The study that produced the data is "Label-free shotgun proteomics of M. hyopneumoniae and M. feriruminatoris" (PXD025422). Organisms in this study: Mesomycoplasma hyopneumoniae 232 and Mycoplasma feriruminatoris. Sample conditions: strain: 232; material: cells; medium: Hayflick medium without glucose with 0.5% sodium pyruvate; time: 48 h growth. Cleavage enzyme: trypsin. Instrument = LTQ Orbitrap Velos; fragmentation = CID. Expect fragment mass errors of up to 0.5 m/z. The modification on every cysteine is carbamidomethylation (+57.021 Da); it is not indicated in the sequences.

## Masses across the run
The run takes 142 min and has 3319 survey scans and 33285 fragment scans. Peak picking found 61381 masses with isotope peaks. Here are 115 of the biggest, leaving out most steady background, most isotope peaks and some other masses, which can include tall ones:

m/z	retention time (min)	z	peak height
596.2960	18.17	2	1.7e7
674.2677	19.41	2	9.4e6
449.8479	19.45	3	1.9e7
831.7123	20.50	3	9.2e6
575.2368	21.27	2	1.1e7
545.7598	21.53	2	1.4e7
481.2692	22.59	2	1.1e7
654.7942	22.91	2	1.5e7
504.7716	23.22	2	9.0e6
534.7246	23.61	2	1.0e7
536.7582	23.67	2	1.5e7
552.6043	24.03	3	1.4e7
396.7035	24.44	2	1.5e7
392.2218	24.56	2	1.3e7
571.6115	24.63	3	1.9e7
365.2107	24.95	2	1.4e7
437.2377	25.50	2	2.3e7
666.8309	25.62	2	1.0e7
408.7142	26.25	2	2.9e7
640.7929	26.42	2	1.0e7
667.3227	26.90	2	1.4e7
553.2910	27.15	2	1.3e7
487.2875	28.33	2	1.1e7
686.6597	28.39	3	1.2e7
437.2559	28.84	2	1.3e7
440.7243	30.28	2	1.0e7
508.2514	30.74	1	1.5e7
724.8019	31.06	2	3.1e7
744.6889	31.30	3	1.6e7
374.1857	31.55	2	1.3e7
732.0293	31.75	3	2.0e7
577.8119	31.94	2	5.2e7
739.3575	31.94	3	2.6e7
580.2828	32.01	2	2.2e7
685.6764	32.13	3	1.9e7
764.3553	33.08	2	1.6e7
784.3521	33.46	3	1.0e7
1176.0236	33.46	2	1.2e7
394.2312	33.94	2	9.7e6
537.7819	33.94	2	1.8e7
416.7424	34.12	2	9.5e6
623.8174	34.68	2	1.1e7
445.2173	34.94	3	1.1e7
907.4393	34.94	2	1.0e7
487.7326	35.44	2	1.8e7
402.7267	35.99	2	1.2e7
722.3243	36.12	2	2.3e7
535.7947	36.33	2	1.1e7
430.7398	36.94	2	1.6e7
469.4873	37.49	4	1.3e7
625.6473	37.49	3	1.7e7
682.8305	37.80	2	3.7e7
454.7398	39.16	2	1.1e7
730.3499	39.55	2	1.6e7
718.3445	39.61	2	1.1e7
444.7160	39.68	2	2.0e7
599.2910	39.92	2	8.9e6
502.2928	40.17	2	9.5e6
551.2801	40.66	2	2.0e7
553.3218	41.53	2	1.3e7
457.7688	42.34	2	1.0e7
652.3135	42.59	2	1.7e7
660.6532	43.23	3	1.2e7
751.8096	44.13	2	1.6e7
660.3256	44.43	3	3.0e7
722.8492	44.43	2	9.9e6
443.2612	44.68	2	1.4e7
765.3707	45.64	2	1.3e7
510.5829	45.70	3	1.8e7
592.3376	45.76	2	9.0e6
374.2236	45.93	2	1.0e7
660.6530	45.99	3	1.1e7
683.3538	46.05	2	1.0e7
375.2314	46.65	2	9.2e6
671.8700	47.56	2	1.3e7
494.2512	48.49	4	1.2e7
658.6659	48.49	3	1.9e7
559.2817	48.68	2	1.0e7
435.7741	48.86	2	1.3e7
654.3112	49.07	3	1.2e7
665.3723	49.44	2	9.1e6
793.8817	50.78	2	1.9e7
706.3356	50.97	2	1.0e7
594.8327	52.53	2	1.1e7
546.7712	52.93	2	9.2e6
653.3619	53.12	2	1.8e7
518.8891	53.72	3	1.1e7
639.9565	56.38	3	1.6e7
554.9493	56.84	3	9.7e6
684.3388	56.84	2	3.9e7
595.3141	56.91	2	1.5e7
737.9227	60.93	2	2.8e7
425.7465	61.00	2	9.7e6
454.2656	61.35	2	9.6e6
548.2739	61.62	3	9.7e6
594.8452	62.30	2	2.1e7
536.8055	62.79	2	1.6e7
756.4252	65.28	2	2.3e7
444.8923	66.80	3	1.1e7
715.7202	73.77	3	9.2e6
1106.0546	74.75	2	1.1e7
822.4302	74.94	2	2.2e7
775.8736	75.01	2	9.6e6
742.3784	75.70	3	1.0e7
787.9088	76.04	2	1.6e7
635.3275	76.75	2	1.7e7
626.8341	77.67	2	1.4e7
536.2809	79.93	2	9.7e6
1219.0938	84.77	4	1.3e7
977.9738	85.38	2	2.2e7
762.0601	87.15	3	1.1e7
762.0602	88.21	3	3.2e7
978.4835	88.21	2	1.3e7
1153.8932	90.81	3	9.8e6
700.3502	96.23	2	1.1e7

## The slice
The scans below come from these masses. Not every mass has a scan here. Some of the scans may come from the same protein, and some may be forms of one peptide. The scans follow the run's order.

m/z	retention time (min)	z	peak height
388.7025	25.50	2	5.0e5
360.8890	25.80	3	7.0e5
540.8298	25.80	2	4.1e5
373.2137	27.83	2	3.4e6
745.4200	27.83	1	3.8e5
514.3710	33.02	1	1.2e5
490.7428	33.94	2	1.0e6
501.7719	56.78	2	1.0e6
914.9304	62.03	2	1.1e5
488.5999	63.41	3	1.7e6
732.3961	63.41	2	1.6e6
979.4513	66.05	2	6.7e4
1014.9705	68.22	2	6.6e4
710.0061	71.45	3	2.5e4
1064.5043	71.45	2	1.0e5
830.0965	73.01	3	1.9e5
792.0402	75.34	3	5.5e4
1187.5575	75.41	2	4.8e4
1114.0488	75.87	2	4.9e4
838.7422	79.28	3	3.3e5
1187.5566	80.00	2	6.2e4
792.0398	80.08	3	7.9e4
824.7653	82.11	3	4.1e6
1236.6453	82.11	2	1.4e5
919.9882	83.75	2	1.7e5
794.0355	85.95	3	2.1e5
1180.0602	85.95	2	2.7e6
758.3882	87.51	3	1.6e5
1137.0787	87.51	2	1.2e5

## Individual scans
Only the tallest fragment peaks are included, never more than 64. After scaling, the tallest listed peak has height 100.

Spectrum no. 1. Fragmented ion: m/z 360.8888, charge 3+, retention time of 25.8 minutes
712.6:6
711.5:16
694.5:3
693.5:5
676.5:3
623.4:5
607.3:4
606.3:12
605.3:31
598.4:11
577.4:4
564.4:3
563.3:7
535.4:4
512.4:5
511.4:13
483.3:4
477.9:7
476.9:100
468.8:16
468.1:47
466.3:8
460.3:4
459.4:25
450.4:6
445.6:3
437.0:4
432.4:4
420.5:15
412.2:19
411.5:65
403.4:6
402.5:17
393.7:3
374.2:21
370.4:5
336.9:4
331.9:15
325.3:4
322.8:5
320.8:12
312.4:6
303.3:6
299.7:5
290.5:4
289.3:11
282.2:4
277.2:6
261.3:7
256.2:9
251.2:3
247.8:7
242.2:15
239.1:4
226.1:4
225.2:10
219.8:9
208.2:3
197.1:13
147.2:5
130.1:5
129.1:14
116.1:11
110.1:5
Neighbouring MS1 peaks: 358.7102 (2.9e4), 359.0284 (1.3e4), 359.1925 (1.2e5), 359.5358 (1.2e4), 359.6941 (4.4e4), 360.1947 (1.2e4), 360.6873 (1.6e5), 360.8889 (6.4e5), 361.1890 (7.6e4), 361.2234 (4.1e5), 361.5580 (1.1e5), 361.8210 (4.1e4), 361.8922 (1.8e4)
Fragment annotation: y1 = 147.2, y2 = 261.3, y3 = 374.2, y4 = 511.4, y4^2 = 256.2, y5 = 598.4, y5^2 = 299.7, y6 = 711.5, y7^2 = 420.5, y8^2 = 476.9, b3 = 370.4, b4 = 483.3, b8^2 = 468.1, y1-18 = 129.1, b2-17 = 225.2, b2 or b4^2 = 242.2, imm(H) = 110.1, y4 M+1 = 512.4, y6 M+1 = 712.6
Candidate peptides:
1. KIQISHLNK (confidence 0.99)

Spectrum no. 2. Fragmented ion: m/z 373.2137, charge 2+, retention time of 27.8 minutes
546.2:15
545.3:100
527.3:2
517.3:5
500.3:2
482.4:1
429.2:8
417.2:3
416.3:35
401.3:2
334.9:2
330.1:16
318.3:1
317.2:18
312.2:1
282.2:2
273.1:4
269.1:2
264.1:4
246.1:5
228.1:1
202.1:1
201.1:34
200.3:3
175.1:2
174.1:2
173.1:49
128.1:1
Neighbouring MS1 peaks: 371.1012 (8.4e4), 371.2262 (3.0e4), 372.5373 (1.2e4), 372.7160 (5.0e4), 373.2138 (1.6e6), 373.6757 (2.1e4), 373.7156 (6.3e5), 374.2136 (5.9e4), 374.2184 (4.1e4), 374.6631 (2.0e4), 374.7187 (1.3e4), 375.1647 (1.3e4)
Fragment annotation: y2 = 246.1, y3 = 317.2, y4 = 416.3, y5 = 545.3, y5^2 = 273.1, b2 = 201.1, b3 = 330.1, b4 = 429.2, b5 = 500.3, y5-18^2 = 264.1, a2 = 173.1, y4 M+1 = 417.2, y5 M+1 = 546.2
Candidate peptides:
1. SLEVAAR (confidence 0.99)

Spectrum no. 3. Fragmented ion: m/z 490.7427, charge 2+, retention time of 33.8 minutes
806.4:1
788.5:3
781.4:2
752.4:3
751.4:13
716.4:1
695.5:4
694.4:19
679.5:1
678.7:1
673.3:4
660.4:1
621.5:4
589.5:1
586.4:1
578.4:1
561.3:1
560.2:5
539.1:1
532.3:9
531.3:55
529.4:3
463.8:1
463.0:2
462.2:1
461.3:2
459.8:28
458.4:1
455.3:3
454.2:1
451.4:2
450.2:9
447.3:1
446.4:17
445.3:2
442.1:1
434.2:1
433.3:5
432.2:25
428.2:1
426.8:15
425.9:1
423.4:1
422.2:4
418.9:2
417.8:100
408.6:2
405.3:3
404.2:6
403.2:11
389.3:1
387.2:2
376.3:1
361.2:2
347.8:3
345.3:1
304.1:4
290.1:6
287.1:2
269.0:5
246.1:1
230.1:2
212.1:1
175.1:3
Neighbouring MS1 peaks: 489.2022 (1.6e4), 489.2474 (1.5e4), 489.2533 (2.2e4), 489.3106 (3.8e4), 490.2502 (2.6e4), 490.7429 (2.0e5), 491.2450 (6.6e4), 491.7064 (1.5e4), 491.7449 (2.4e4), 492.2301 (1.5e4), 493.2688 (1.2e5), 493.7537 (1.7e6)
Fragment annotation: y1 = 175.1, y2 = 290.1, y3 = 403.2, y5 = 531.3, y6 = 694.4, y6^2 = 347.8, y7 = 751.4, y8^2 = 426.8, y9^2 = 455.3, b5 = 450.2, y8-18^2 = 417.8, y9-18^2 = 446.4, b4-18 = 269.0, b5-18 = 432.2, b7-18 = 560.2, b8-18 = 673.3, b9-18 = 788.5, a5 = 422.2, b5-18 M+1 = 433.3, b5 M+1 = 451.4, y5 M+1 = 532.3, b7-18 M+1 = 561.3, y6 M+1 = 695.5, y7 M+1 = 752.4
Candidate peptides:
1. AGTGYGAIDR (confidence 0.99)

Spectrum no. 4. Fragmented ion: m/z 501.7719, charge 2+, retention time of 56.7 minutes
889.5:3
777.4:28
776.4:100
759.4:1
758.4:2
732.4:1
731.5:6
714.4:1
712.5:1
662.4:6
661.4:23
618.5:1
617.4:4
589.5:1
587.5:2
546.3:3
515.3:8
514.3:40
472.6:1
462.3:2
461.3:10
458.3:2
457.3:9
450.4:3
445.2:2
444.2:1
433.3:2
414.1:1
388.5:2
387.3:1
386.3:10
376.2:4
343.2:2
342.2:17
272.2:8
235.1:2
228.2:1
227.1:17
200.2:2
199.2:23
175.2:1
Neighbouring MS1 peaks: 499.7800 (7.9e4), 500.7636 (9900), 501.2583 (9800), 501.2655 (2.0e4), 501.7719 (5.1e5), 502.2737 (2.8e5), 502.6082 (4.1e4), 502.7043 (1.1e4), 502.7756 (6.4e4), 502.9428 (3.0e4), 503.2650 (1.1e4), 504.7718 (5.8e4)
Fragment annotation: y1 = 175.2, y2 = 272.2, y3 = 386.3, y4 = 457.3, y5 = 514.3, y6 = 661.4, y7 = 776.4, y8 = 889.5, y8^2 = 445.2, b2 = 227.1, b3 = 342.2, b5 = 546.3, b6 = 617.4, b7 = 731.5, a2 = 199.2, a4 = 461.3, y3 M+1 = 387.3, y4 M+1 = 458.3, y5 M+1 = 515.3, b6 M+1 = 618.5, y6 M+1 = 662.4, b7 M+1 = 732.4, y7 M+1 = 777.4
Candidate peptides:
1. LIDFGANPR (confidence 0.99)

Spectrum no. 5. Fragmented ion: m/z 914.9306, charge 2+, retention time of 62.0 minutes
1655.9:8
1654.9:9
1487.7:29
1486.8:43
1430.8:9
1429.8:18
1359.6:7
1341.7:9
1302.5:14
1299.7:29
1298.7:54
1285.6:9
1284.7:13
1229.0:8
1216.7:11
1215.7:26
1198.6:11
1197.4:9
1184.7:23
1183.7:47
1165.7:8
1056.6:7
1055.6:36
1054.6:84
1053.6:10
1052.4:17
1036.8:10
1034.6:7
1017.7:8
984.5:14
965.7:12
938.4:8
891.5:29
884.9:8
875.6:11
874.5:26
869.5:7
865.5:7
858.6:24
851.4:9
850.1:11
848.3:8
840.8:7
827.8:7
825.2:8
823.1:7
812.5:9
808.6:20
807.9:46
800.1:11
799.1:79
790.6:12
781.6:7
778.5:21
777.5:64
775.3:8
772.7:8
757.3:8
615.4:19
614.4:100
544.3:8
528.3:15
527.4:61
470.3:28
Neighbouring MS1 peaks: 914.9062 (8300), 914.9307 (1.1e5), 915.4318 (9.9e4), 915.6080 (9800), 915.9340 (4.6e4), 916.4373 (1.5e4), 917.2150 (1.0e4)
Fragment annotation: y4 = 470.3, y5 = 527.4, y6 = 614.4, y7 = 777.5, y8 = 891.5, y9 = 1054.6, y10 = 1183.7, y11 = 1298.7, y12 = 1429.8, y13 = 1486.8, y14^2 = 807.9, y15^2 = 858.6, b7 = 775.3, b8 = 938.4, b9 = 1052.4, b10 = 1215.7, b11 = 1302.5, b12 = 1359.6, b15 = 1654.9, y8-17 = 874.5, y10-18 = 1165.7, y14-18^2 = 799.1, b7-18 = 757.3, b9-18 = 1034.6, b10-18 = 1197.4, b10-17 = 1198.6, b11-18 = 1284.7, b12-18 = 1341.7, y5 M+1 = 528.3, y6 M+1 = 615.4, y7 M+1 = 778.5, y8-17 M+1 = 875.6, y9 M+1 = 1055.6, y10 M+1 = 1184.7, b10 M+1 = 1216.7, b11-18 M+1 = 1285.6, y11 M+1 = 1299.7, y12 M+1 = 1430.8, y13 M+1 = 1487.7, b15 M+1 = 1655.9
Candidate peptides:
1. ITQGMDEYNYSGPVVR (confidence 0.99)

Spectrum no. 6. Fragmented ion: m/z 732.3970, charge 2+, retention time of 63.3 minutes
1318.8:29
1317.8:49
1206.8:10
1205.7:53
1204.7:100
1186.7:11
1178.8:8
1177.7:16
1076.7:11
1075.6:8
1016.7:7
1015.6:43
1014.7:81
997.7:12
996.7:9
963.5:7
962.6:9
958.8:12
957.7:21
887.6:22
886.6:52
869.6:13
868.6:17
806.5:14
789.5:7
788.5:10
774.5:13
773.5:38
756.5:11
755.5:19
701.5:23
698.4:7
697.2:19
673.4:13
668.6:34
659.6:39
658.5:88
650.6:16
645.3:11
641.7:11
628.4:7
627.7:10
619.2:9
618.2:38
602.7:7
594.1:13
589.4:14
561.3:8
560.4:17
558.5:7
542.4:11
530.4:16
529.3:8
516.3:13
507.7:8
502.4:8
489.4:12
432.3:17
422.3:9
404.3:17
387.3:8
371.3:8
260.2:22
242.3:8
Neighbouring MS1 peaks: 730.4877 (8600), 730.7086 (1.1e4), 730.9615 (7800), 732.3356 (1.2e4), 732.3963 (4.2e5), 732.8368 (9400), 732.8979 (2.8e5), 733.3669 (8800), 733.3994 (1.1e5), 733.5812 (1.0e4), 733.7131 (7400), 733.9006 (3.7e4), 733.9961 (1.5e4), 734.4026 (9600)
Against scan 3, the neutral mass is about 483.31 Da heavier. Moved by the same mass: that scan's y1 to 658.5 (y5 here), y2 to 773.5 (y6 here), y3 to 886.6 (y7 here), y5 to 1014.7 (y9 here), y6 to 1177.7 (y10 here).
Fragment annotation: y2 = 260.2, y4 = 502.4, y5 = 658.5, y6 = 773.5, y7 = 886.6, y8 = 957.7, y9 = 1014.7, y10 = 1177.7, y10^2 = 589.4, y11^2 = 618.2, y12^2 = 668.6, y13^2 = 697.2, b9 = 806.5, b10 = 962.6, b11 = 1075.6, b12 = 1204.7, b13 = 1317.8, y2-18 = 242.3, y3-18 = 371.3, y6-18 = 755.5, y7-18 = 868.6, y9-18 = 996.7, b5-18 = 432.3, b7-18 = 560.4, b8-18 = 673.4, b9-18 = 788.5, b12-18 = 1186.7, a5 = 422.3, b7-18 M+1 = 561.3, y5 M+1 = 659.6, y6 M+1 = 774.5, y7 M+1 = 887.6, y8 M+1 = 958.8, y9 M+1 = 1015.6, y10 M+1 = 1178.8, b12 M+1 = 1205.7
Candidate peptides:
1. AGTGYGAIDRLELK (confidence 0.99)

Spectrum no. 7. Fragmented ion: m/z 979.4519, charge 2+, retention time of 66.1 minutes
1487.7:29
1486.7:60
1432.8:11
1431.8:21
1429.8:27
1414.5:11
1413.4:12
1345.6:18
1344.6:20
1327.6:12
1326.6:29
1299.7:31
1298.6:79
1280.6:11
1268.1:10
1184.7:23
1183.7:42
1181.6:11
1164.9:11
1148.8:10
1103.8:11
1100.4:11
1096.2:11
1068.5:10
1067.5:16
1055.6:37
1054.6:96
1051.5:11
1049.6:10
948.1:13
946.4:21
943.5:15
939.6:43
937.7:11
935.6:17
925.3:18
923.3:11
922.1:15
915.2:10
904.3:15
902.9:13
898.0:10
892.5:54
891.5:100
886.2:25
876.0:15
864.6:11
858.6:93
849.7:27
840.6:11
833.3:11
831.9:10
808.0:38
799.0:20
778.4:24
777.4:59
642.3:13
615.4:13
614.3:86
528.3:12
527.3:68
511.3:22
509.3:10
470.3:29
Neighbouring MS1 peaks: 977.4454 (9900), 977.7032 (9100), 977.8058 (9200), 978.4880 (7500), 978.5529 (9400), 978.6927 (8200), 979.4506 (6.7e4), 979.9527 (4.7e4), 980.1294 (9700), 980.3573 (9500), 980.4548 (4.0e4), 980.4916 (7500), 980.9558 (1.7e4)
Compared with scan 5, this peptide measures about 129.04 Da heavier. Recurring here: scan 5's y8, y9, y10, y11, y12, y13, y14^2 and y15^2. Moved by the same mass: scan 5's b7 to 904.3 (b8 here), b8 to 1067.5 (b9 here), b9 to 1181.6 (b10 here), b10 to 1344.6 (b11 here).
Fragment annotation: y4 = 470.3, y5 = 527.3, y6 = 614.3, y7 = 777.4, y8 = 891.5, y9 = 1054.6, y10 = 1183.7, y11 = 1298.6, y12 = 1429.8, y13 = 1486.7, y14^2 = 808.0, y15^2 = 858.6, y16^2 = 915.2, b8 = 904.3, b9 = 1067.5, b10 = 1181.6, b11 = 1344.6, y5-18 = 509.3, y11-18 = 1280.6, b5-18 = 511.3, b6-18 = 642.3, b11-18 = 1326.6, y5 M+1 = 528.3, y6 M+1 = 615.4, y7 M+1 = 778.4, y8 M+1 = 892.5, y9 M+1 = 1055.6, b9 M+1 = 1068.5, y10 M+1 = 1184.7, y11 M+1 = 1299.7, b11-18 M+1 = 1327.6, b11 M+1 = 1345.6, y13 M+1 = 1487.7
Candidate peptides:
1. EITQGMDEYNYSGPVVR (confidence 0.99)

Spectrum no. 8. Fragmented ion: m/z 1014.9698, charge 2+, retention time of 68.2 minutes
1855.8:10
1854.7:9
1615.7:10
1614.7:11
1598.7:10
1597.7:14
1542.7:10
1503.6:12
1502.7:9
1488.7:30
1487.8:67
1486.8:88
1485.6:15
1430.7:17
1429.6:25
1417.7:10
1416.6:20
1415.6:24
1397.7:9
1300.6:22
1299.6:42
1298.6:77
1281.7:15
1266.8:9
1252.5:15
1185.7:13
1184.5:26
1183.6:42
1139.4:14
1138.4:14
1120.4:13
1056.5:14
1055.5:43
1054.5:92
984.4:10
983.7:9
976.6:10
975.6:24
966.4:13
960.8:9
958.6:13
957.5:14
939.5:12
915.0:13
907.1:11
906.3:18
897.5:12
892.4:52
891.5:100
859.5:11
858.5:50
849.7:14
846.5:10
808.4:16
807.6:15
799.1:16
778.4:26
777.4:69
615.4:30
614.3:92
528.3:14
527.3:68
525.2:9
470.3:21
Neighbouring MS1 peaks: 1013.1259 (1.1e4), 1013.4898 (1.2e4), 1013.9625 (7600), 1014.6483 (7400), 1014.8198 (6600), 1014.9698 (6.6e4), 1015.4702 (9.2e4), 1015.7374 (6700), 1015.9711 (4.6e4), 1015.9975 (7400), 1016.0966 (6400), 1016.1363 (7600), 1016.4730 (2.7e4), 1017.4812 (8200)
Relative to scan 7, the neutral mass is about 71.04 Da heavier. Recurring here: scan 7's y9, y10, y11, y12, y13, y14^2, y15^2 and y16^2. Moved by the same mass: scan 7's b9 to 1138.4 (b10 here), b10 to 1252.5 (b11 here), b11 to 1415.6 (b12 here).
Fragment annotation: y4 = 470.3, y5 = 527.3, y6 = 614.3, y7 = 777.4, y8 = 891.5, y9 = 1054.5, y10 = 1183.6, y11 = 1298.6, y12 = 1429.6, y13 = 1486.8, y14 = 1614.7, y14^2 = 808.4, y15^2 = 858.5, y16^2 = 915.0, b8 = 846.5, b10 = 1138.4, b11 = 1252.5, b12 = 1415.6, b13 = 1502.7, b17 = 1854.7, y14-17 = 1597.7, b5-18 = 525.2, b9-18 = 957.5, b10-18 = 1120.4, b13-17 = 1485.6, b14-17 = 1542.7, y5 M+1 = 528.3, y6 M+1 = 615.4, y7 M+1 = 778.4, y8 M+1 = 892.4, y9 M+1 = 1055.5, y10 M+1 = 1184.5, y11 M+1 = 1299.6, b12 M+1 = 1416.6, y12 M+1 = 1430.7, y13 M+1 = 1487.8, y14-17 M+1 = 1598.7, y14 M+1 = 1615.7, b17 M+1 = 1855.8
Candidate peptides:
1. AEITQGMDEYNYSGPVVR (confidence 0.99)

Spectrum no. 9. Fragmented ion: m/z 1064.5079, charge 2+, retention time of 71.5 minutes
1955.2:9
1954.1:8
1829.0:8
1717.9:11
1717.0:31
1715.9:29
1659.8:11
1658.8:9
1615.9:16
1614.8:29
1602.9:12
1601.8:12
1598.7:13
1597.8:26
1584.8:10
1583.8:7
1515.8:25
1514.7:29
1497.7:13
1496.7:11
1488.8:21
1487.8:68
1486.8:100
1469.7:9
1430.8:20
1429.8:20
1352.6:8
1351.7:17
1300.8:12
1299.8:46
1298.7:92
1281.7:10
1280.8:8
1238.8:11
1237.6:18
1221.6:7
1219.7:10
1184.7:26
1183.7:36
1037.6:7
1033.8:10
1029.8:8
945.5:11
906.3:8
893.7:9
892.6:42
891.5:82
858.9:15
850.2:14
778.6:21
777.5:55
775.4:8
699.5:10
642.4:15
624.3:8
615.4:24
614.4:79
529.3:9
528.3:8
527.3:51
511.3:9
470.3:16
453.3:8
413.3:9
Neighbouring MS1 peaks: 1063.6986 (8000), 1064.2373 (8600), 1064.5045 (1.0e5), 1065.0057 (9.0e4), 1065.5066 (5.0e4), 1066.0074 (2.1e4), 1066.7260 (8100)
Relative to scan 8, this peptide measures about 99.08 Da heavier. Shared peaks include scan 8's y6, y7, y8, y10, y11, y12, y13 and y14. Shifted by that mass: that scan's b8 to 945.5 (b9 here), b10 to 1237.6 (b11 here), b11 to 1351.7 (b12 here), b12 to 1514.7 (b13 here), b13 to 1601.8 (b14 here).
Fragment annotation: y4 = 470.3, y5 = 527.3, y6 = 614.4, y7 = 777.5, y8 = 891.5, y10 = 1183.7, y11 = 1298.7, y12 = 1429.8, y13 = 1486.8, y14 = 1614.8, y15 = 1715.9, y16 = 1829.0, b4 = 413.3, b6 = 642.4, b7 = 699.5, b9 = 945.5, b11 = 1237.6, b12 = 1351.7, b13 = 1514.7, b14 = 1601.8, b15 = 1658.8, y4-17 = 453.3, y9-17 = 1037.6, y11-18 = 1280.8, y11-17 = 1281.7, y13-17 = 1469.7, y14-17 = 1597.8, b6-18 = 624.3, b11-18 = 1219.7, b13-18 = 1496.7, b13-17 = 1497.7, b14-18 = 1583.8, y5 M+1 = 528.3, y6 M+1 = 615.4, y7 M+1 = 778.6, y8 M+1 = 892.6, y10 M+1 = 1184.7, b11 M+1 = 1238.8, y11 M+1 = 1299.8, b12 M+1 = 1352.6, y12 M+1 = 1430.8, y13 M+1 = 1487.8, b13 M+1 = 1515.8, y14-17 M+1 = 1598.7, b14 M+1 = 1602.9, y14 M+1 = 1615.9, b15 M+1 = 1659.8, y15 M+1 = 1717.0
Candidate peptides:
1. VAEITQGMDEYNYSGPVVR (confidence 0.99)

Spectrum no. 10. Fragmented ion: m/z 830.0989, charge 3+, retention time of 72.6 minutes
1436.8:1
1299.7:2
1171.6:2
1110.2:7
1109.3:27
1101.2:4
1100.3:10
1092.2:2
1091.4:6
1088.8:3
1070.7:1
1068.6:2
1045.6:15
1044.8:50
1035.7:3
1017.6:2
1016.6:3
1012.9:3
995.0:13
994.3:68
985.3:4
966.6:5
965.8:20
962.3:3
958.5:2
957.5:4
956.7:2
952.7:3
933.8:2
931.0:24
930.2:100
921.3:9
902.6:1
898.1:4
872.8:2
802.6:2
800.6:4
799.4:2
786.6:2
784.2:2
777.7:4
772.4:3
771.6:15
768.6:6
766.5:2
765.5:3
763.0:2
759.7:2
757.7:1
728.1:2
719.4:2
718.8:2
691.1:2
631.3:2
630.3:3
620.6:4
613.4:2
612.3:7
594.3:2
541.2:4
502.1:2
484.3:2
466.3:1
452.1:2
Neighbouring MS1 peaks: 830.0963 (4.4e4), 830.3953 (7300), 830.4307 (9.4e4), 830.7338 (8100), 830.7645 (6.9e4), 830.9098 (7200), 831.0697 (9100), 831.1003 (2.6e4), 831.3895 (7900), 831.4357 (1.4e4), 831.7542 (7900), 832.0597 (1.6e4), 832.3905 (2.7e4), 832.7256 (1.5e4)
Fragment annotation: y7 = 799.4, y9 = 957.5, y14^2 = 768.6, y17^2 = 930.2, y17^3 = 620.6, y18^2 = 965.8, y19^2 = 994.3, y20^2 = 1044.8, y21^2 = 1109.3, y22^3 = 777.7, b7 = 630.3, y17-18^2 = 921.3, y18-18^2 = 956.7, y22-18^3 = 771.6, b5-18 = 484.3, b6-18 = 541.2, b7-18 = 612.3, y21-18^2 or b21^2 = 1100.3, b7-18 M+1 = 613.4, y9 M+1 = 958.5
Candidate peptides:
1. ASIETGAPILVHTQLGTM[Oxidation]AYEAAK (confidence 0.99)

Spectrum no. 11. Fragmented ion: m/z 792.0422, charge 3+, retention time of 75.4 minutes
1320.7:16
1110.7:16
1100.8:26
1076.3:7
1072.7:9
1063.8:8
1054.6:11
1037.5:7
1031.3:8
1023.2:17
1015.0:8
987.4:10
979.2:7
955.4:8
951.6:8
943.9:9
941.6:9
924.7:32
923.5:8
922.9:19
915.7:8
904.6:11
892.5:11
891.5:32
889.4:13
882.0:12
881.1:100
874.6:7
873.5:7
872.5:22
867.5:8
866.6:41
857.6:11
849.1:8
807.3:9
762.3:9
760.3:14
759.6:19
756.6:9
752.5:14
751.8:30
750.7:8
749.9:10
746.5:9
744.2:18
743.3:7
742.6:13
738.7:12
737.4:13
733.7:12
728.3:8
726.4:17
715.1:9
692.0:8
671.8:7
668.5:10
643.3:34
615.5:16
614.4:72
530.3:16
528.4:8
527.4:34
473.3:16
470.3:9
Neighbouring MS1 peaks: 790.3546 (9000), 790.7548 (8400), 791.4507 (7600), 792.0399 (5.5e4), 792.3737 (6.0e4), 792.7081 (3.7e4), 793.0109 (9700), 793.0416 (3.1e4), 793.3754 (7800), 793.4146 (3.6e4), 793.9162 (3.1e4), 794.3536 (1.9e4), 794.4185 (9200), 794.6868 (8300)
Relative to scan 9, the neutral mass is about 246.10 Da heavier. The peaks in common include scan 9's y4, y5, y6 and y8.
Fragment annotation: y4 = 470.3, y5 = 527.4, y6 = 614.4, y8 = 891.5, y9 = 1054.6, y13^2 = 751.8, y15^2 = 866.6, y16^2 = 922.9, y17^2 = 987.4, y18^2 = 1023.2, y19^2 = 1072.7, b5 = 530.3, b6 = 643.3, b8 = 872.5, b12 = 1320.7, b13^2 = 742.6, b15^2 = 881.1, b16^2 = 924.7, b20^2 = 1100.8, y8-17 = 874.6, y9-17 = 1037.5, b7-18 = 726.4, b16-18^2 = 915.7, y5 M+1 = 528.4, y6 M+1 = 615.5, y8 M+1 = 892.5
Candidate peptides:
1. MVVAEITQGM[Oxidation]DEYNYSGPVVR (confidence 0.99)

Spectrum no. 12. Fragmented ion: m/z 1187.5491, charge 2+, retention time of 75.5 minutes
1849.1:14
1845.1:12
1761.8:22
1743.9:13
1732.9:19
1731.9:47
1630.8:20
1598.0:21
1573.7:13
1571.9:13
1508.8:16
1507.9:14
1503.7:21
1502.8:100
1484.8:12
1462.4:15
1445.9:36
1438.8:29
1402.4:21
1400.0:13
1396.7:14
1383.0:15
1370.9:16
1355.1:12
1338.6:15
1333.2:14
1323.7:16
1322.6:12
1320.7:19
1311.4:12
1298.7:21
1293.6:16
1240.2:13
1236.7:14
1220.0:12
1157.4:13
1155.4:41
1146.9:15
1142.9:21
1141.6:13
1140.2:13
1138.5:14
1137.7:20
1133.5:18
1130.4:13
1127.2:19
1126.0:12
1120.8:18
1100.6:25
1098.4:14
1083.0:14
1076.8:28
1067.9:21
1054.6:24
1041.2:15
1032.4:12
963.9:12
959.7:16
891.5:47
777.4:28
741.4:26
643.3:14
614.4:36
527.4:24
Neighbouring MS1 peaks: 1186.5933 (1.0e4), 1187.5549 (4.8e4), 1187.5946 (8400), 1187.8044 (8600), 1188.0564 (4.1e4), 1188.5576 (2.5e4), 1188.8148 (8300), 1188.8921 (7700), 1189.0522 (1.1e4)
Same neutral mass as scan 11, at another charge and at about the same time. Shared peaks include scan 11's b6, b12, y5, y6, y8 and y9.
Fragment annotation: y5 = 527.4, y6 = 614.4, y7 = 777.4, y8 = 891.5, y9 = 1054.6, y11 = 1298.7, y12 = 1445.9, y13 = 1502.8, y14 = 1630.8, y15 = 1731.9, y16 = 1845.1, b6 = 643.3, b10 = 1076.8, b12 = 1320.7, y13-18 = 1484.8, b15-17 = 1743.9, y13 M+1 = 1503.7, y15 M+1 = 1732.9
Candidate peptides:
1. MVVAEITQGM[Oxidation]DEYNYSGPVVR (confidence 0.90)

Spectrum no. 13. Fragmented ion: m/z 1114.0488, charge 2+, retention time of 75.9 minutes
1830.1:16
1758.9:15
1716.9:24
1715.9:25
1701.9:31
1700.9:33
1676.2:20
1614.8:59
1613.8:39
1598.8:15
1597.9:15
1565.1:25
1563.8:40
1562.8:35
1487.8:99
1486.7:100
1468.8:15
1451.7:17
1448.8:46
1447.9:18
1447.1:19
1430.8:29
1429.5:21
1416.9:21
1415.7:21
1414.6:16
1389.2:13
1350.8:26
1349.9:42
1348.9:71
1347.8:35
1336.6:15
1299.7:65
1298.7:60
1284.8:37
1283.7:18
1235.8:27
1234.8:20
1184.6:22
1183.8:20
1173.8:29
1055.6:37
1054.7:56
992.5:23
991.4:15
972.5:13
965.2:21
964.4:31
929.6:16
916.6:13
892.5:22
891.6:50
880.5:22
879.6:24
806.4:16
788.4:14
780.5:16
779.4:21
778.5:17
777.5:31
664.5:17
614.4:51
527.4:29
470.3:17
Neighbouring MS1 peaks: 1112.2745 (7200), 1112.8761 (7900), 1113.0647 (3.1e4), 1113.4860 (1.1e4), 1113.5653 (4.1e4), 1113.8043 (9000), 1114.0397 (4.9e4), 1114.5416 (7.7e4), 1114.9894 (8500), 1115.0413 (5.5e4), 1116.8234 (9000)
Relative to scan 9, this peptide measures about 99.08 Da heavier. The peaks in common include that scan's y7, y8, y10, y11, y12, y13, y14 and y15. Moved by the same mass: that scan's b11 to 1336.6 (b12 here), b13 to 1613.8 (b14 here), b14 to 1700.9 (b15 here).
Fragment annotation: y4 = 470.3, y5 = 527.4, y6 = 614.4, y7 = 777.5, y8 = 891.6, y9 = 1054.7, y10 = 1183.8, y11 = 1298.7, y12 = 1429.5, y13 = 1486.7, y14 = 1614.8, y15 = 1715.9, b9 = 929.6, b11 = 1173.8, b12 = 1336.6, b14 = 1613.8, b15 = 1700.9, y13-18 = 1468.8, y14-17 = 1597.9, y7 M+1 = 778.5, y8 M+1 = 892.5, y9 M+1 = 1055.6, y13 M+1 = 1487.8, y14-17 M+1 = 1598.8, b15 M+1 = 1701.9, y15 M+1 = 1716.9
Candidate peptides:
1. VVAEITQGMDEYNYSGPVVR (confidence 0.90)

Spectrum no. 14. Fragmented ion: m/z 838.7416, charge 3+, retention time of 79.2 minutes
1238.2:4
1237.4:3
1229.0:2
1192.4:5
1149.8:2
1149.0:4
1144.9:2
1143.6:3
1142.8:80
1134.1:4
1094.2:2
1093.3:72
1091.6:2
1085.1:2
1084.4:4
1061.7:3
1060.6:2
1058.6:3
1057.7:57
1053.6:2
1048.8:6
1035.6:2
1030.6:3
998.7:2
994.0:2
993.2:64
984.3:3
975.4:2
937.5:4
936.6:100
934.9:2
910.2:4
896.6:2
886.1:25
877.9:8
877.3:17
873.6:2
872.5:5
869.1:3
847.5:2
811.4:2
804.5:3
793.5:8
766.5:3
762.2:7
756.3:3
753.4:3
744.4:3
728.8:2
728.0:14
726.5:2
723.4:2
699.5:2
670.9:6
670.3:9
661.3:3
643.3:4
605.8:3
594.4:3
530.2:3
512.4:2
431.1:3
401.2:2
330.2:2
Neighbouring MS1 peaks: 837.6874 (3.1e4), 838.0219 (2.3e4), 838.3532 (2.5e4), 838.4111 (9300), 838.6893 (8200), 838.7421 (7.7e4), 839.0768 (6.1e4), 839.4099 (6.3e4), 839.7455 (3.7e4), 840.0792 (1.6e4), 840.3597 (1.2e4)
Compared with scan 11, this peptide measures about 140.10 Da heavier. Shared peaks include scan 11's b5, b6 and b8. Shifted by that mass, divided by the ion's charge: scan 11's y15^2 to 936.6 (y16^2 here), y16^2 to 993.2 (y17^2 here), y17^2 to 1057.7 (y18^2 here), y18^2 to 1093.3 (y19^2 here), y19^2 to 1142.8 (y20^2 here).
Fragment annotation: y11^2 = 670.3, y12^2 = 728.0, y13^2 = 793.5, y15^2 = 886.1, y16^2 = 936.6, y17^2 = 993.2, y18^2 = 1057.7, y19^2 = 1093.3, y20^2 = 1142.8, b3 = 330.2, b5 = 530.2, b6 = 643.3, b7 = 744.4, b8 = 872.5, b10 = 1060.6, y7-17 = 753.4, y9-17 = 1030.6, y15-18^2 or y15-17^2 = 877.3, b8 M+1 = 873.6
Candidate peptides:
1. MVVAEITQGMDEYNYSGPVVRR (confidence 0.99)

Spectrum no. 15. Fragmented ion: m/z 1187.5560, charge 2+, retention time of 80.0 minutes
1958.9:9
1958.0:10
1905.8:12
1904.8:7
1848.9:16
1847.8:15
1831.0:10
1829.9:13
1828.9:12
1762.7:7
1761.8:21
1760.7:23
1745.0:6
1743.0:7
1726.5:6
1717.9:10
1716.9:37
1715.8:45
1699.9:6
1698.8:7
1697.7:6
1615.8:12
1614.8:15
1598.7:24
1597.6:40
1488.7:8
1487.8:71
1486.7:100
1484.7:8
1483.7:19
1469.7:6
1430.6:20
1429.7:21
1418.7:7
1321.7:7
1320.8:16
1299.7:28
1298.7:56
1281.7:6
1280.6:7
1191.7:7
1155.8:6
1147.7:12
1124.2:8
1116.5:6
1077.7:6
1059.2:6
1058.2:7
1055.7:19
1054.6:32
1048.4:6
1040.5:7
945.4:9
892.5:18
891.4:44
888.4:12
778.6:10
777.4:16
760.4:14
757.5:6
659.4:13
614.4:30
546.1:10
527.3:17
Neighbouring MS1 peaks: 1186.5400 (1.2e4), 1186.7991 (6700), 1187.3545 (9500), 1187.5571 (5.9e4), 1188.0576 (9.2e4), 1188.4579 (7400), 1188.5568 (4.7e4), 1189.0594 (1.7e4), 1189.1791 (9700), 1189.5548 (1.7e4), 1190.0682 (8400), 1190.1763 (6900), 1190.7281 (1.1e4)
Same neutral mass as scan 11, in a different charge state, but 5 min later. A modification may sit on another residue here, which would move the fragments between the two sites. Shared peaks include scan 11's y5, y6, y8 and y9.
Fragment annotation: y5 = 527.3, y6 = 614.4, y7 = 777.4, y8 = 891.4, y9 = 1054.6, y11 = 1298.7, y12 = 1429.7, y13 = 1486.7, y14 = 1614.8, y15 = 1715.8, y16 = 1828.9, y17 = 1958.0, b5 = 546.1, b6 = 659.4, b7 = 760.4, b8 = 888.4, b9 = 945.4, b11 = 1191.7, b13 = 1483.7, b14 = 1597.6, b15 = 1760.7, b16 = 1847.8, b17 = 1904.8, y11-18 = 1280.6, y13-17 = 1469.7, y15-18 = 1697.7, y15-17 = 1698.8, y7 M+1 = 778.6, y8 M+1 = 892.5, y9 M+1 = 1055.7, y11-18 M+1 = 1281.7, y11 M+1 = 1299.7, y12 M+1 = 1430.6, b13 M+1 = 1484.7, y13 M+1 = 1487.8, b14 M+1 = 1598.7, y14 M+1 = 1615.8, y15-17 M+1 = 1699.9, y15 M+1 = 1716.9, b15 M+1 = 1761.8, y16 M+1 = 1829.9, b16 M+1 = 1848.9, y17 M+1 = 1958.9
Candidate peptides:
1. M[Oxidation]VVAEITQGMDEYNYSGPVVR (confidence 0.99)

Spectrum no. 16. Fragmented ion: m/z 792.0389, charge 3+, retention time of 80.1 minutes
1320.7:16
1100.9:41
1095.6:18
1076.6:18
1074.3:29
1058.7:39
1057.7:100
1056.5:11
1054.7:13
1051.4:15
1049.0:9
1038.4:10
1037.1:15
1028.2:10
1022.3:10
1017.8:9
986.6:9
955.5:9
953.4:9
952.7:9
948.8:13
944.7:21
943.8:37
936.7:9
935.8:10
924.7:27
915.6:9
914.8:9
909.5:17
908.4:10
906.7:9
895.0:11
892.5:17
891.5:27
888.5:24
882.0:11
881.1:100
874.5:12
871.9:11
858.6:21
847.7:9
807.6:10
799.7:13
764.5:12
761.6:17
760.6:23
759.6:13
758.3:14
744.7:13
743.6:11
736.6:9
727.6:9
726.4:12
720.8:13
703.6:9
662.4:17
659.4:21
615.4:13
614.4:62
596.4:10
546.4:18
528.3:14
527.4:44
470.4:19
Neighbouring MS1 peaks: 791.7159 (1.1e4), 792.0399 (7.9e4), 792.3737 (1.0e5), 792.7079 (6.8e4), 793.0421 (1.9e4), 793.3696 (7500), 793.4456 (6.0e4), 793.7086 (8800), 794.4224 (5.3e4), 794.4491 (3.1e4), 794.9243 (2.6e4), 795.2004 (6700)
Same neutral mass as scan 15, in a different charge state and at about the same time. Shared peaks include scan 15's b5, b6, b8, y5, y6, y8 and y9.
Fragment annotation: y4 = 470.4, y5 = 527.4, y6 = 614.4, y8 = 891.5, y9 = 1054.7, y15^2 = 858.6, b5 = 546.4, b6 = 659.4, b8 = 888.5, b10 = 1076.6, b12 = 1320.7, b15^2 = 881.1, b16^2 = 924.7, b19^2 = 1051.4, b20^2 = 1100.9, y8-17 = 874.5, b17-18^2 = 943.8, b11^2 or y6-18 = 596.4, b7 or y7-17 = 760.6, y6 M+1 = 615.4, y8 M+1 = 892.5
Candidate peptides:
1. M[Oxidation]VVAEITQGMDEYNYSGPVVR (confidence 0.99)

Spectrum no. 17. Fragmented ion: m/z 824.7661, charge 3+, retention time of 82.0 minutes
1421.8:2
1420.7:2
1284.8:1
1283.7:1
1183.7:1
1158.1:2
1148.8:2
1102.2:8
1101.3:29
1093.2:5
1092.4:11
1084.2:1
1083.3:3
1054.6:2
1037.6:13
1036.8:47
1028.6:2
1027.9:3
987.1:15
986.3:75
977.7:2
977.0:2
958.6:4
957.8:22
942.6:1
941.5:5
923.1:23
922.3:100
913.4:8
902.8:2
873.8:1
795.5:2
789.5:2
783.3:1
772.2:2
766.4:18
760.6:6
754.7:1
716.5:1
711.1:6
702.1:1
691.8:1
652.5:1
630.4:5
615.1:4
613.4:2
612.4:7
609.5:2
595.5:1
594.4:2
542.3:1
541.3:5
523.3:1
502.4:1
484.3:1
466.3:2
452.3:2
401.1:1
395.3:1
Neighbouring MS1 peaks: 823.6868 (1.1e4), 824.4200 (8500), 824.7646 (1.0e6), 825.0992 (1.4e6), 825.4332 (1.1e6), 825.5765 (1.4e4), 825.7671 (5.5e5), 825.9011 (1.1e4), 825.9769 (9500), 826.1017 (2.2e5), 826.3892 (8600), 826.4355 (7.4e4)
Relative to scan 10, this peptide measures about 16.00 Da lighter. Shared peaks include scan 10's b7. Shifted by that mass, divided by the ion's charge: that scan's y9 to 941.5, y14^2 to 760.6, y17^2 to 922.3, y17^3 to 615.1, y18^2 to 957.8.
Fragment annotation: y9 = 941.5, y10 = 1054.6, y13 = 1420.7, y13^2 = 711.1, y14^2 = 760.6, y17^2 = 922.3, y17^3 = 615.1, y18^2 = 957.8, y19^2 = 986.3, y20^2 = 1036.8, y21^2 = 1101.3, y22^2 = 1158.1, b7 = 630.4, b6-18 = 541.3, b7-18 = 612.4, b15^2 or y7-17 = 766.4, b21^2 or y21-18^2 = 1092.4, b6-18 M+1 = 542.3, b7-18 M+1 = 613.4, y9 M+1 = 942.6, y13 M+1 = 1421.8
Candidate peptides:
1. ASIETGAPILVHTQLGTMAYEAAK (confidence 0.99)

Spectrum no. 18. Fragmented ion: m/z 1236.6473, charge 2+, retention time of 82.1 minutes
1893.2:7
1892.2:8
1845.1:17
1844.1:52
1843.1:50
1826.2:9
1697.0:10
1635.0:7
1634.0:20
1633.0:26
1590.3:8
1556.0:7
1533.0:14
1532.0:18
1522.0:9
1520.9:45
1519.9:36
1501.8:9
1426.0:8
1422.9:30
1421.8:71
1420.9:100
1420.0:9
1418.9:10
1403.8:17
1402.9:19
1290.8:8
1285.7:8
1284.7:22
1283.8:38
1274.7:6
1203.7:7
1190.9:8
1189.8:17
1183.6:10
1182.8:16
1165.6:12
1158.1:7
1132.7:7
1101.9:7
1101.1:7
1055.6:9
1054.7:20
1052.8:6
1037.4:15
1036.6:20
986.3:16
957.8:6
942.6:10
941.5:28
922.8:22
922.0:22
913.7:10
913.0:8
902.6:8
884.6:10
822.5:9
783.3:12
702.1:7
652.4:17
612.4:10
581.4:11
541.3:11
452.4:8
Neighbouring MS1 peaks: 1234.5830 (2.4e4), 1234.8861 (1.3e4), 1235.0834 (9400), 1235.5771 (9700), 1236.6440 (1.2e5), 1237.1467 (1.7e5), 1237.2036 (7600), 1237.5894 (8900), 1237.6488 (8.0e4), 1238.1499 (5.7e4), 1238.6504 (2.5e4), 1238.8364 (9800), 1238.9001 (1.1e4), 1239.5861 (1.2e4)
The same neutral mass as scan 17, in a different charge state and at about the same time. Recurring here: that scan's y9, y10, y13, y17^2, y18^2, y19^2, y21^2 and y22^2.
Fragment annotation: y5 = 581.4, y6 = 652.4, y8 = 884.6, y9 = 941.5, y10 = 1054.7, y11 = 1182.8, y12 = 1283.8, y13 = 1420.9, y14 = 1519.9, y15 = 1633.0, y17 = 1843.1, y17^2 = 922.0, y18^2 = 957.8, y19^2 = 986.3, y21^2 = 1101.1, y22^2 = 1158.1, b11 = 1052.8, b12 = 1189.8, b13 = 1290.8, b14 = 1418.9, b15 = 1532.0, b19 = 1892.2, y11-17 = 1165.6, y13-18 = 1402.9, y13-18^2 = 702.1, y14-18 = 1501.8, b6-18 = 541.3, b7-18 = 612.4, b9-18 = 822.5, y10-18 or y20^2 = 1036.6, y9 M+1 = 942.6, y10 M+1 = 1055.6, y11 M+1 = 1183.6, b12 M+1 = 1190.9, y12 M+1 = 1284.7, y13-18 M+1 = 1403.8, b14 M+1 = 1420.0, y13 M+1 = 1421.8, b15 M+1 = 1533.0, y15 M+1 = 1634.0, y17 M+1 = 1844.1, b19 M+1 = 1893.2
Candidate peptides:
1. ASIETGAPILVHTQLGTMAYEAAK (confidence 0.99)

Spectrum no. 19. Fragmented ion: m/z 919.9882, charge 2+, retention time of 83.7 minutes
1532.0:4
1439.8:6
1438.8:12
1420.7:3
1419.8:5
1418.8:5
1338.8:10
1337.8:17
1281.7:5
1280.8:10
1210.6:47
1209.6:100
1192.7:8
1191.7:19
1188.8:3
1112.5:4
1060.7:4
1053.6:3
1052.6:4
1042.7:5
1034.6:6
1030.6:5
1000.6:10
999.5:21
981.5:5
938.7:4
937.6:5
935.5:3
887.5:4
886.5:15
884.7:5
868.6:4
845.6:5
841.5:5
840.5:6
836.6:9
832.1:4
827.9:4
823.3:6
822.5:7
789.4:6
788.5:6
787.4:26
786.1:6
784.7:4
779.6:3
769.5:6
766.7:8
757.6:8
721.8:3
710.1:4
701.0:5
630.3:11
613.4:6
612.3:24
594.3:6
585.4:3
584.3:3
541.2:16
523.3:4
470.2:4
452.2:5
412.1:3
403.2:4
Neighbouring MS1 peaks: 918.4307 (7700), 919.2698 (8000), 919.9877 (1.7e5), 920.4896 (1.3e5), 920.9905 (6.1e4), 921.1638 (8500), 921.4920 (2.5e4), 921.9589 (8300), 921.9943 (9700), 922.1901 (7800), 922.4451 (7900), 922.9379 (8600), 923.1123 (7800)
Compared with scan 18, the neutral mass is about 633.32 Da lighter. Shared peaks include scan 18's b11, b14 and b15. Shifted by that mass: that scan's y13 to 787.4 (y7 here), y14 to 886.5 (y8 here), y15 to 999.5 (y9 here), y17 to 1209.6 (y11 here).
Fragment annotation: y7 = 787.4, y8 = 886.5, y9 = 999.5, y11 = 1209.6, y12 = 1280.8, y13 = 1337.8, y14 = 1438.8, y17^2 = 884.7, b7 = 630.3, b9 = 840.5, b11 = 1052.6, b14 = 1418.8, b15 = 1532.0, b15^2 = 766.7, y4-18 = 403.2, y7-18 = 769.5, y9-18 = 981.5, y11-18 = 1191.7, b6-18 = 541.2, b7-18 = 612.3, b9-18 = 822.5, b10-18 = 935.5, b11-18 = 1034.6, b17-18^2 = 836.6, y7 M+1 = 788.5, y8 M+1 = 887.5, y9 M+1 = 1000.6, b11 M+1 = 1053.6, y11-18 M+1 = 1192.7, y11 M+1 = 1210.6, y12 M+1 = 1281.7, y13 M+1 = 1338.8, y14 M+1 = 1439.8
Candidate peptides:
1. ASIETGAPILVHTQLGTM (confidence 0.99)

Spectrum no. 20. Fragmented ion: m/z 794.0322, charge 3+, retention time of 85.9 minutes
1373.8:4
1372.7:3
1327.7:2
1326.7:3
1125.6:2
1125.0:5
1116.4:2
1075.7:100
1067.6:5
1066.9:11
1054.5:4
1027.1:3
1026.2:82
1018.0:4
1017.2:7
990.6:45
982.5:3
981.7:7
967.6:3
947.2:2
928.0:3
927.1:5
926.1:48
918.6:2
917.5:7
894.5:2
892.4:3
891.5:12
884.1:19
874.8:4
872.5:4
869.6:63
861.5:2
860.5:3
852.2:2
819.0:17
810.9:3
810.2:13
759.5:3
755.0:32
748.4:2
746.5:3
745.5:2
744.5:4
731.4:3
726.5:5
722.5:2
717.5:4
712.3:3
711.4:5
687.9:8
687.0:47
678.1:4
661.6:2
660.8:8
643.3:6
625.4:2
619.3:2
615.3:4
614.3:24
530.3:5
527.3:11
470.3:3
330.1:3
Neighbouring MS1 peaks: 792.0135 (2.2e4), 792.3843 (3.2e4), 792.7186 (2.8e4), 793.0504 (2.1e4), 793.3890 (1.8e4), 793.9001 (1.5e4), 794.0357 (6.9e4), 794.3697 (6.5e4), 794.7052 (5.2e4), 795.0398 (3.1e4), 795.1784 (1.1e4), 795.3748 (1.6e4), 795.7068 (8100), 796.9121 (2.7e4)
Relative to scan 11, the neutral mass is about 5.97 Da heavier. Recurring here: scan 11's b5, b6, b8, y4, y5, y6, y8 and y9. Moved by the same mass, divided by the ion's charge: that scan's b12 to 1326.7, b15^2 to 884.1, y13^2 to 755.0, y15^2 to 869.6, y16^2 to 926.1.
Fragment annotation: y4 = 470.3, y5 = 527.3, y6 = 614.3, y8 = 891.5, y9 = 1054.5, y11^2 = 660.8, y13^2 = 755.0, y14^2 = 819.0, y15^2 = 869.6, y16^2 = 926.1, y17^2 = 990.6, y18^2 = 1026.2, y19^2 = 1075.7, y20^2 = 1125.0, b3 = 330.1, b5 = 530.3, b6 = 643.3, b7 = 744.5, b8 = 872.5, b12 = 1326.7, b15^2 = 884.1, y7-18 = 759.5, y14-18^2 or y14-17^2 = 810.2, y19-18^2 or y19-17^2 = 1066.9, y6 M+1 = 615.3, y8 M+1 = 892.4, b12 M+1 = 1327.7
Candidate peptides:
1. MVVAEITQGMDEYNYSGPVVR with a sodium ion in place of a proton (+21.982 Da); the site is not settled (confidence 0.90)

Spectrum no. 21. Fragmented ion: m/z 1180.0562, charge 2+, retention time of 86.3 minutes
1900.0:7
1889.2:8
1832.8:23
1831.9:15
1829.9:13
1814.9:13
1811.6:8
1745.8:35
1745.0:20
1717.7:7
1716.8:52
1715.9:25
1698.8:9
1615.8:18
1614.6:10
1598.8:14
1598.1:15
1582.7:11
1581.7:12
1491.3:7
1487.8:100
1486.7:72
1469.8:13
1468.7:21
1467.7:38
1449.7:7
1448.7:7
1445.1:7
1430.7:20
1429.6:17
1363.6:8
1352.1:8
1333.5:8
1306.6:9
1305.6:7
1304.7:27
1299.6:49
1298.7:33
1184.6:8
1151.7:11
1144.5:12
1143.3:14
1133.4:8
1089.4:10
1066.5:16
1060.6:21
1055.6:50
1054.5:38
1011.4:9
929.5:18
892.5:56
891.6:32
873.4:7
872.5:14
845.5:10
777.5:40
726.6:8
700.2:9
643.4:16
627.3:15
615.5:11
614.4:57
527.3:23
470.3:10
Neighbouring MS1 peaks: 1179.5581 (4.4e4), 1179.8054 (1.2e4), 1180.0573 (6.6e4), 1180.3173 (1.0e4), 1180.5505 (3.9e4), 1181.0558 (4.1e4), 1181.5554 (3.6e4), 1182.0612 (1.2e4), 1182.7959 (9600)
Compared with scan 12, the neutral mass is about 14.99 Da lighter. Recurring here: that scan's b6, y5, y6 and y7. Shifted by that mass: scan 12's y12 to 1430.7, y13 to 1487.8, y14 to 1615.8, y15 to 1716.8, y16 to 1829.9.
Fragment annotation: y4 = 470.3, y5 = 527.3, y6 = 614.4, y7 = 777.5, y8 = 892.5, y9 = 1055.6, y10 = 1184.6, y11 = 1299.6, y12 = 1430.7, y13 = 1487.8, y14 = 1615.8, y15 = 1716.8, y16 = 1829.9, b6 = 643.4, b8 = 872.5, b9 = 929.5, b10 = 1060.6, b12 = 1304.7, b13 = 1467.7, b15 = 1745.8, b16 = 1832.8, y15-18 = 1698.8, b7-18 = 726.6, b16-18 = 1814.9, y6 M+1 = 615.5, b8 M+1 = 873.4, b12 M+1 = 1305.6, b13 M+1 = 1468.7, y15 M+1 = 1717.7
Candidate peptides:
1. MVVAEITQGMDEYN[Deamidated]YSGPVVR (confidence 0.98)

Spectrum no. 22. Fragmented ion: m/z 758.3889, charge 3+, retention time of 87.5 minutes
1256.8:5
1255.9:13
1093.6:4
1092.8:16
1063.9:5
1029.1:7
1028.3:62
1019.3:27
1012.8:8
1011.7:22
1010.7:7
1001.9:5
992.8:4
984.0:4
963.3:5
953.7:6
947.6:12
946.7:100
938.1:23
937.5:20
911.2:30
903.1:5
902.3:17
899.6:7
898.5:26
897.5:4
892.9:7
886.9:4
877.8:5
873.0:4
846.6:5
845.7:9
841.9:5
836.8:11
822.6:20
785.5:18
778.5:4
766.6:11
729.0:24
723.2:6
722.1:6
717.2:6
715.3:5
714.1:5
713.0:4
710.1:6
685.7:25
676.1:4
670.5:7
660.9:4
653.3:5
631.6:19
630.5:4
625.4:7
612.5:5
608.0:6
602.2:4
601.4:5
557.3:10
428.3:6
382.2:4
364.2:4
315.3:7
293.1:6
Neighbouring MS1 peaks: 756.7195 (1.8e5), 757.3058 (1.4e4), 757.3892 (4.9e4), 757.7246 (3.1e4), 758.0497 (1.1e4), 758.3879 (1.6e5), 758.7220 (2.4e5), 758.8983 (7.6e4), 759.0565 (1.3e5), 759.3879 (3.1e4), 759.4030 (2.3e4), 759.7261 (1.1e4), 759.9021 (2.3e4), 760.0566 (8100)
Against scan 17, this peptide measures about 199.13 Da lighter. The peaks in common include scan 17's b7. Shifted by that mass, divided by the ion's charge: that scan's y14^2 to 660.9 (y12^2 here), y17^2 to 822.6 (y15^2 here).
Fragment annotation: y3 = 382.2, y12^2 = 660.9, y15^2 = 822.6, b7 = 630.5, b10 = 953.7, b15^2 = 766.6, b17^2 = 845.7, b18^2 = 911.2, b19^2 = 946.7, b20^2 = 1028.3, b17-18^2 = 836.8, y18^2 or b19-18^2 = 937.5, b21^2 or y21-18^2 = 1092.8
Candidate peptides:
1. ASIETGAPILVHTQLGTMAYEA (confidence 0.99)

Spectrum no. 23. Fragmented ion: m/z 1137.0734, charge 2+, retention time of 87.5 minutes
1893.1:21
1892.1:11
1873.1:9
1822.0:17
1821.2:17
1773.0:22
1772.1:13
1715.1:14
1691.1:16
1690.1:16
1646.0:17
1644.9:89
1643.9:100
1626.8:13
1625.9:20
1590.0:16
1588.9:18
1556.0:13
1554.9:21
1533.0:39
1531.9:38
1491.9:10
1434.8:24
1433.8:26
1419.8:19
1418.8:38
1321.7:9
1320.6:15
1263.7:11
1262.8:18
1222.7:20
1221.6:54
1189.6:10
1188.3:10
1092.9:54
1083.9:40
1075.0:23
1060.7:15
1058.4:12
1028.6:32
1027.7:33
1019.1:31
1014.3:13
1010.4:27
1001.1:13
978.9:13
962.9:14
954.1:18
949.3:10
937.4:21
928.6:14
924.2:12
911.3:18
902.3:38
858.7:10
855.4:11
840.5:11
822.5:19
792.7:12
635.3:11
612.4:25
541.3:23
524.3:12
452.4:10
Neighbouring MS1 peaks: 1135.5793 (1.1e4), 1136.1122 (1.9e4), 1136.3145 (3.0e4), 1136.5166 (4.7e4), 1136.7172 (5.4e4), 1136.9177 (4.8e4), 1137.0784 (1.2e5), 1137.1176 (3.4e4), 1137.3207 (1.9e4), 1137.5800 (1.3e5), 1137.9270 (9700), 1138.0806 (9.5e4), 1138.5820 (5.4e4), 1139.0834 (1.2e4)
Relative to scan 18, the neutral mass is about 199.15 Da lighter. Shared peaks include that scan's b12, b14, b15 and b19. Shifted by that mass: scan 18's y10 to 855.4 (y8 here), y13 to 1221.6 (y11 here), y14 to 1320.6 (y12 here), y15 to 1433.8 (y13 here), y17 to 1643.9 (y15 here).
Fragment annotation: y8 = 855.4, y11 = 1221.6, y12 = 1320.6, y13 = 1433.8, y15 = 1643.9, y16 = 1715.1, y18 = 1873.1, b9 = 840.5, b12 = 1189.6, b14 = 1418.8, b15 = 1531.9, b16 = 1588.9, b17 = 1690.1, b18^2 = 911.3, b19 = 1892.1, y15-18 = 1625.9, b6-18 = 541.3, b7-18 = 612.4, b9-18 = 822.5, a13 = 1262.8, b21^2 or y21-18^2 = 1092.9, y11 M+1 = 1222.7, y12 M+1 = 1321.7, b14 M+1 = 1419.8, y13 M+1 = 1434.8, b15 M+1 = 1533.0, b16 M+1 = 1590.0, y15 M+1 = 1644.9, b17 M+1 = 1691.1
Candidate peptides:
1. ASIETGAPILVHTQLGTMAYEA (confidence 0.99)

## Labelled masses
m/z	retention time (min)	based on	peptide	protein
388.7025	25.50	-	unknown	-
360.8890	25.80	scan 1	KIQISHLNK	mhp389
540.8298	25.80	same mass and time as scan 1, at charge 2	KIQISHLNK	mhp389
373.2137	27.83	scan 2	SLEVAAR	mhp389
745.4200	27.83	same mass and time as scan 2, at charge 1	SLEVAAR	mhp389
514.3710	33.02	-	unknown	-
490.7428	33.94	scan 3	AGTGYGAIDR	mhp389
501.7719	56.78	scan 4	LIDFGANPR	mhp389
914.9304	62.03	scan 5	ITQGMDEYNYSGPVVR	mhp389
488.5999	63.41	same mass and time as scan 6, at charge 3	AGTGYGAIDRLELK	mhp389
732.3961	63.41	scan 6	AGTGYGAIDRLELK	mhp389
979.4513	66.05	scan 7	EITQGMDEYNYSGPVVR	mhp389
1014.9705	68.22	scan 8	AEITQGMDEYNYSGPVVR	mhp389
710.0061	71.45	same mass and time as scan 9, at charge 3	VAEITQGMDEYNYSGPVVR	mhp389
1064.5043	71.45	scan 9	VAEITQGMDEYNYSGPVVR	mhp389
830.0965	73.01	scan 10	ASIETGAPILVHTQLGTM[Oxidation]AYEAAK	mhp389
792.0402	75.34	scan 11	MVVAEITQGM[Oxidation]DEYNYSGPVVR	mhp389
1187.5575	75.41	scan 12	MVVAEITQGM[Oxidation]DEYNYSGPVVR	mhp389
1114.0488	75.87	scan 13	VVAEITQGMDEYNYSGPVVR	mhp389
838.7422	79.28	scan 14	MVVAEITQGMDEYNYSGPVVRR	mhp389
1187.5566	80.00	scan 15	M[Oxidation]VVAEITQGMDEYNYSGPVVR	mhp389
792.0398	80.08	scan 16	M[Oxidation]VVAEITQGMDEYNYSGPVVR	mhp389
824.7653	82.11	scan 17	ASIETGAPILVHTQLGTMAYEAAK	mhp389
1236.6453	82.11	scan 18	ASIETGAPILVHTQLGTMAYEAAK	mhp389
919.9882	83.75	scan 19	ASIETGAPILVHTQLGTM	mhp389
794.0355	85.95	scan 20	MVVAEITQGMDEYNYSGPVVR + a sodium ion in place of a proton (+21.982 Da) (site open)	mhp389
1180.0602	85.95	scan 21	MVVAEITQGMDEYN[Deamidated]YSGPVVR	mhp389
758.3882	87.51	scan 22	ASIETGAPILVHTQLGTMAYEA	mhp389
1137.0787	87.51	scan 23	ASIETGAPILVHTQLGTMAYEA	mhp389

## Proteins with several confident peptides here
- Scans 1, 2, 3, 4, 5, 6, 7, 8, 9, 10, 11, 12, 13, 14, 15, 16, 17, 18, 19, 20, 21, 22 and 23: 15 peptides of Phosphotriesterase-related protein (mhp389, Q600R5, Mesomycoplasma hyopneumoniae). These scans cover residues 121-142, 152-196 and 198-215 of its 350 residues.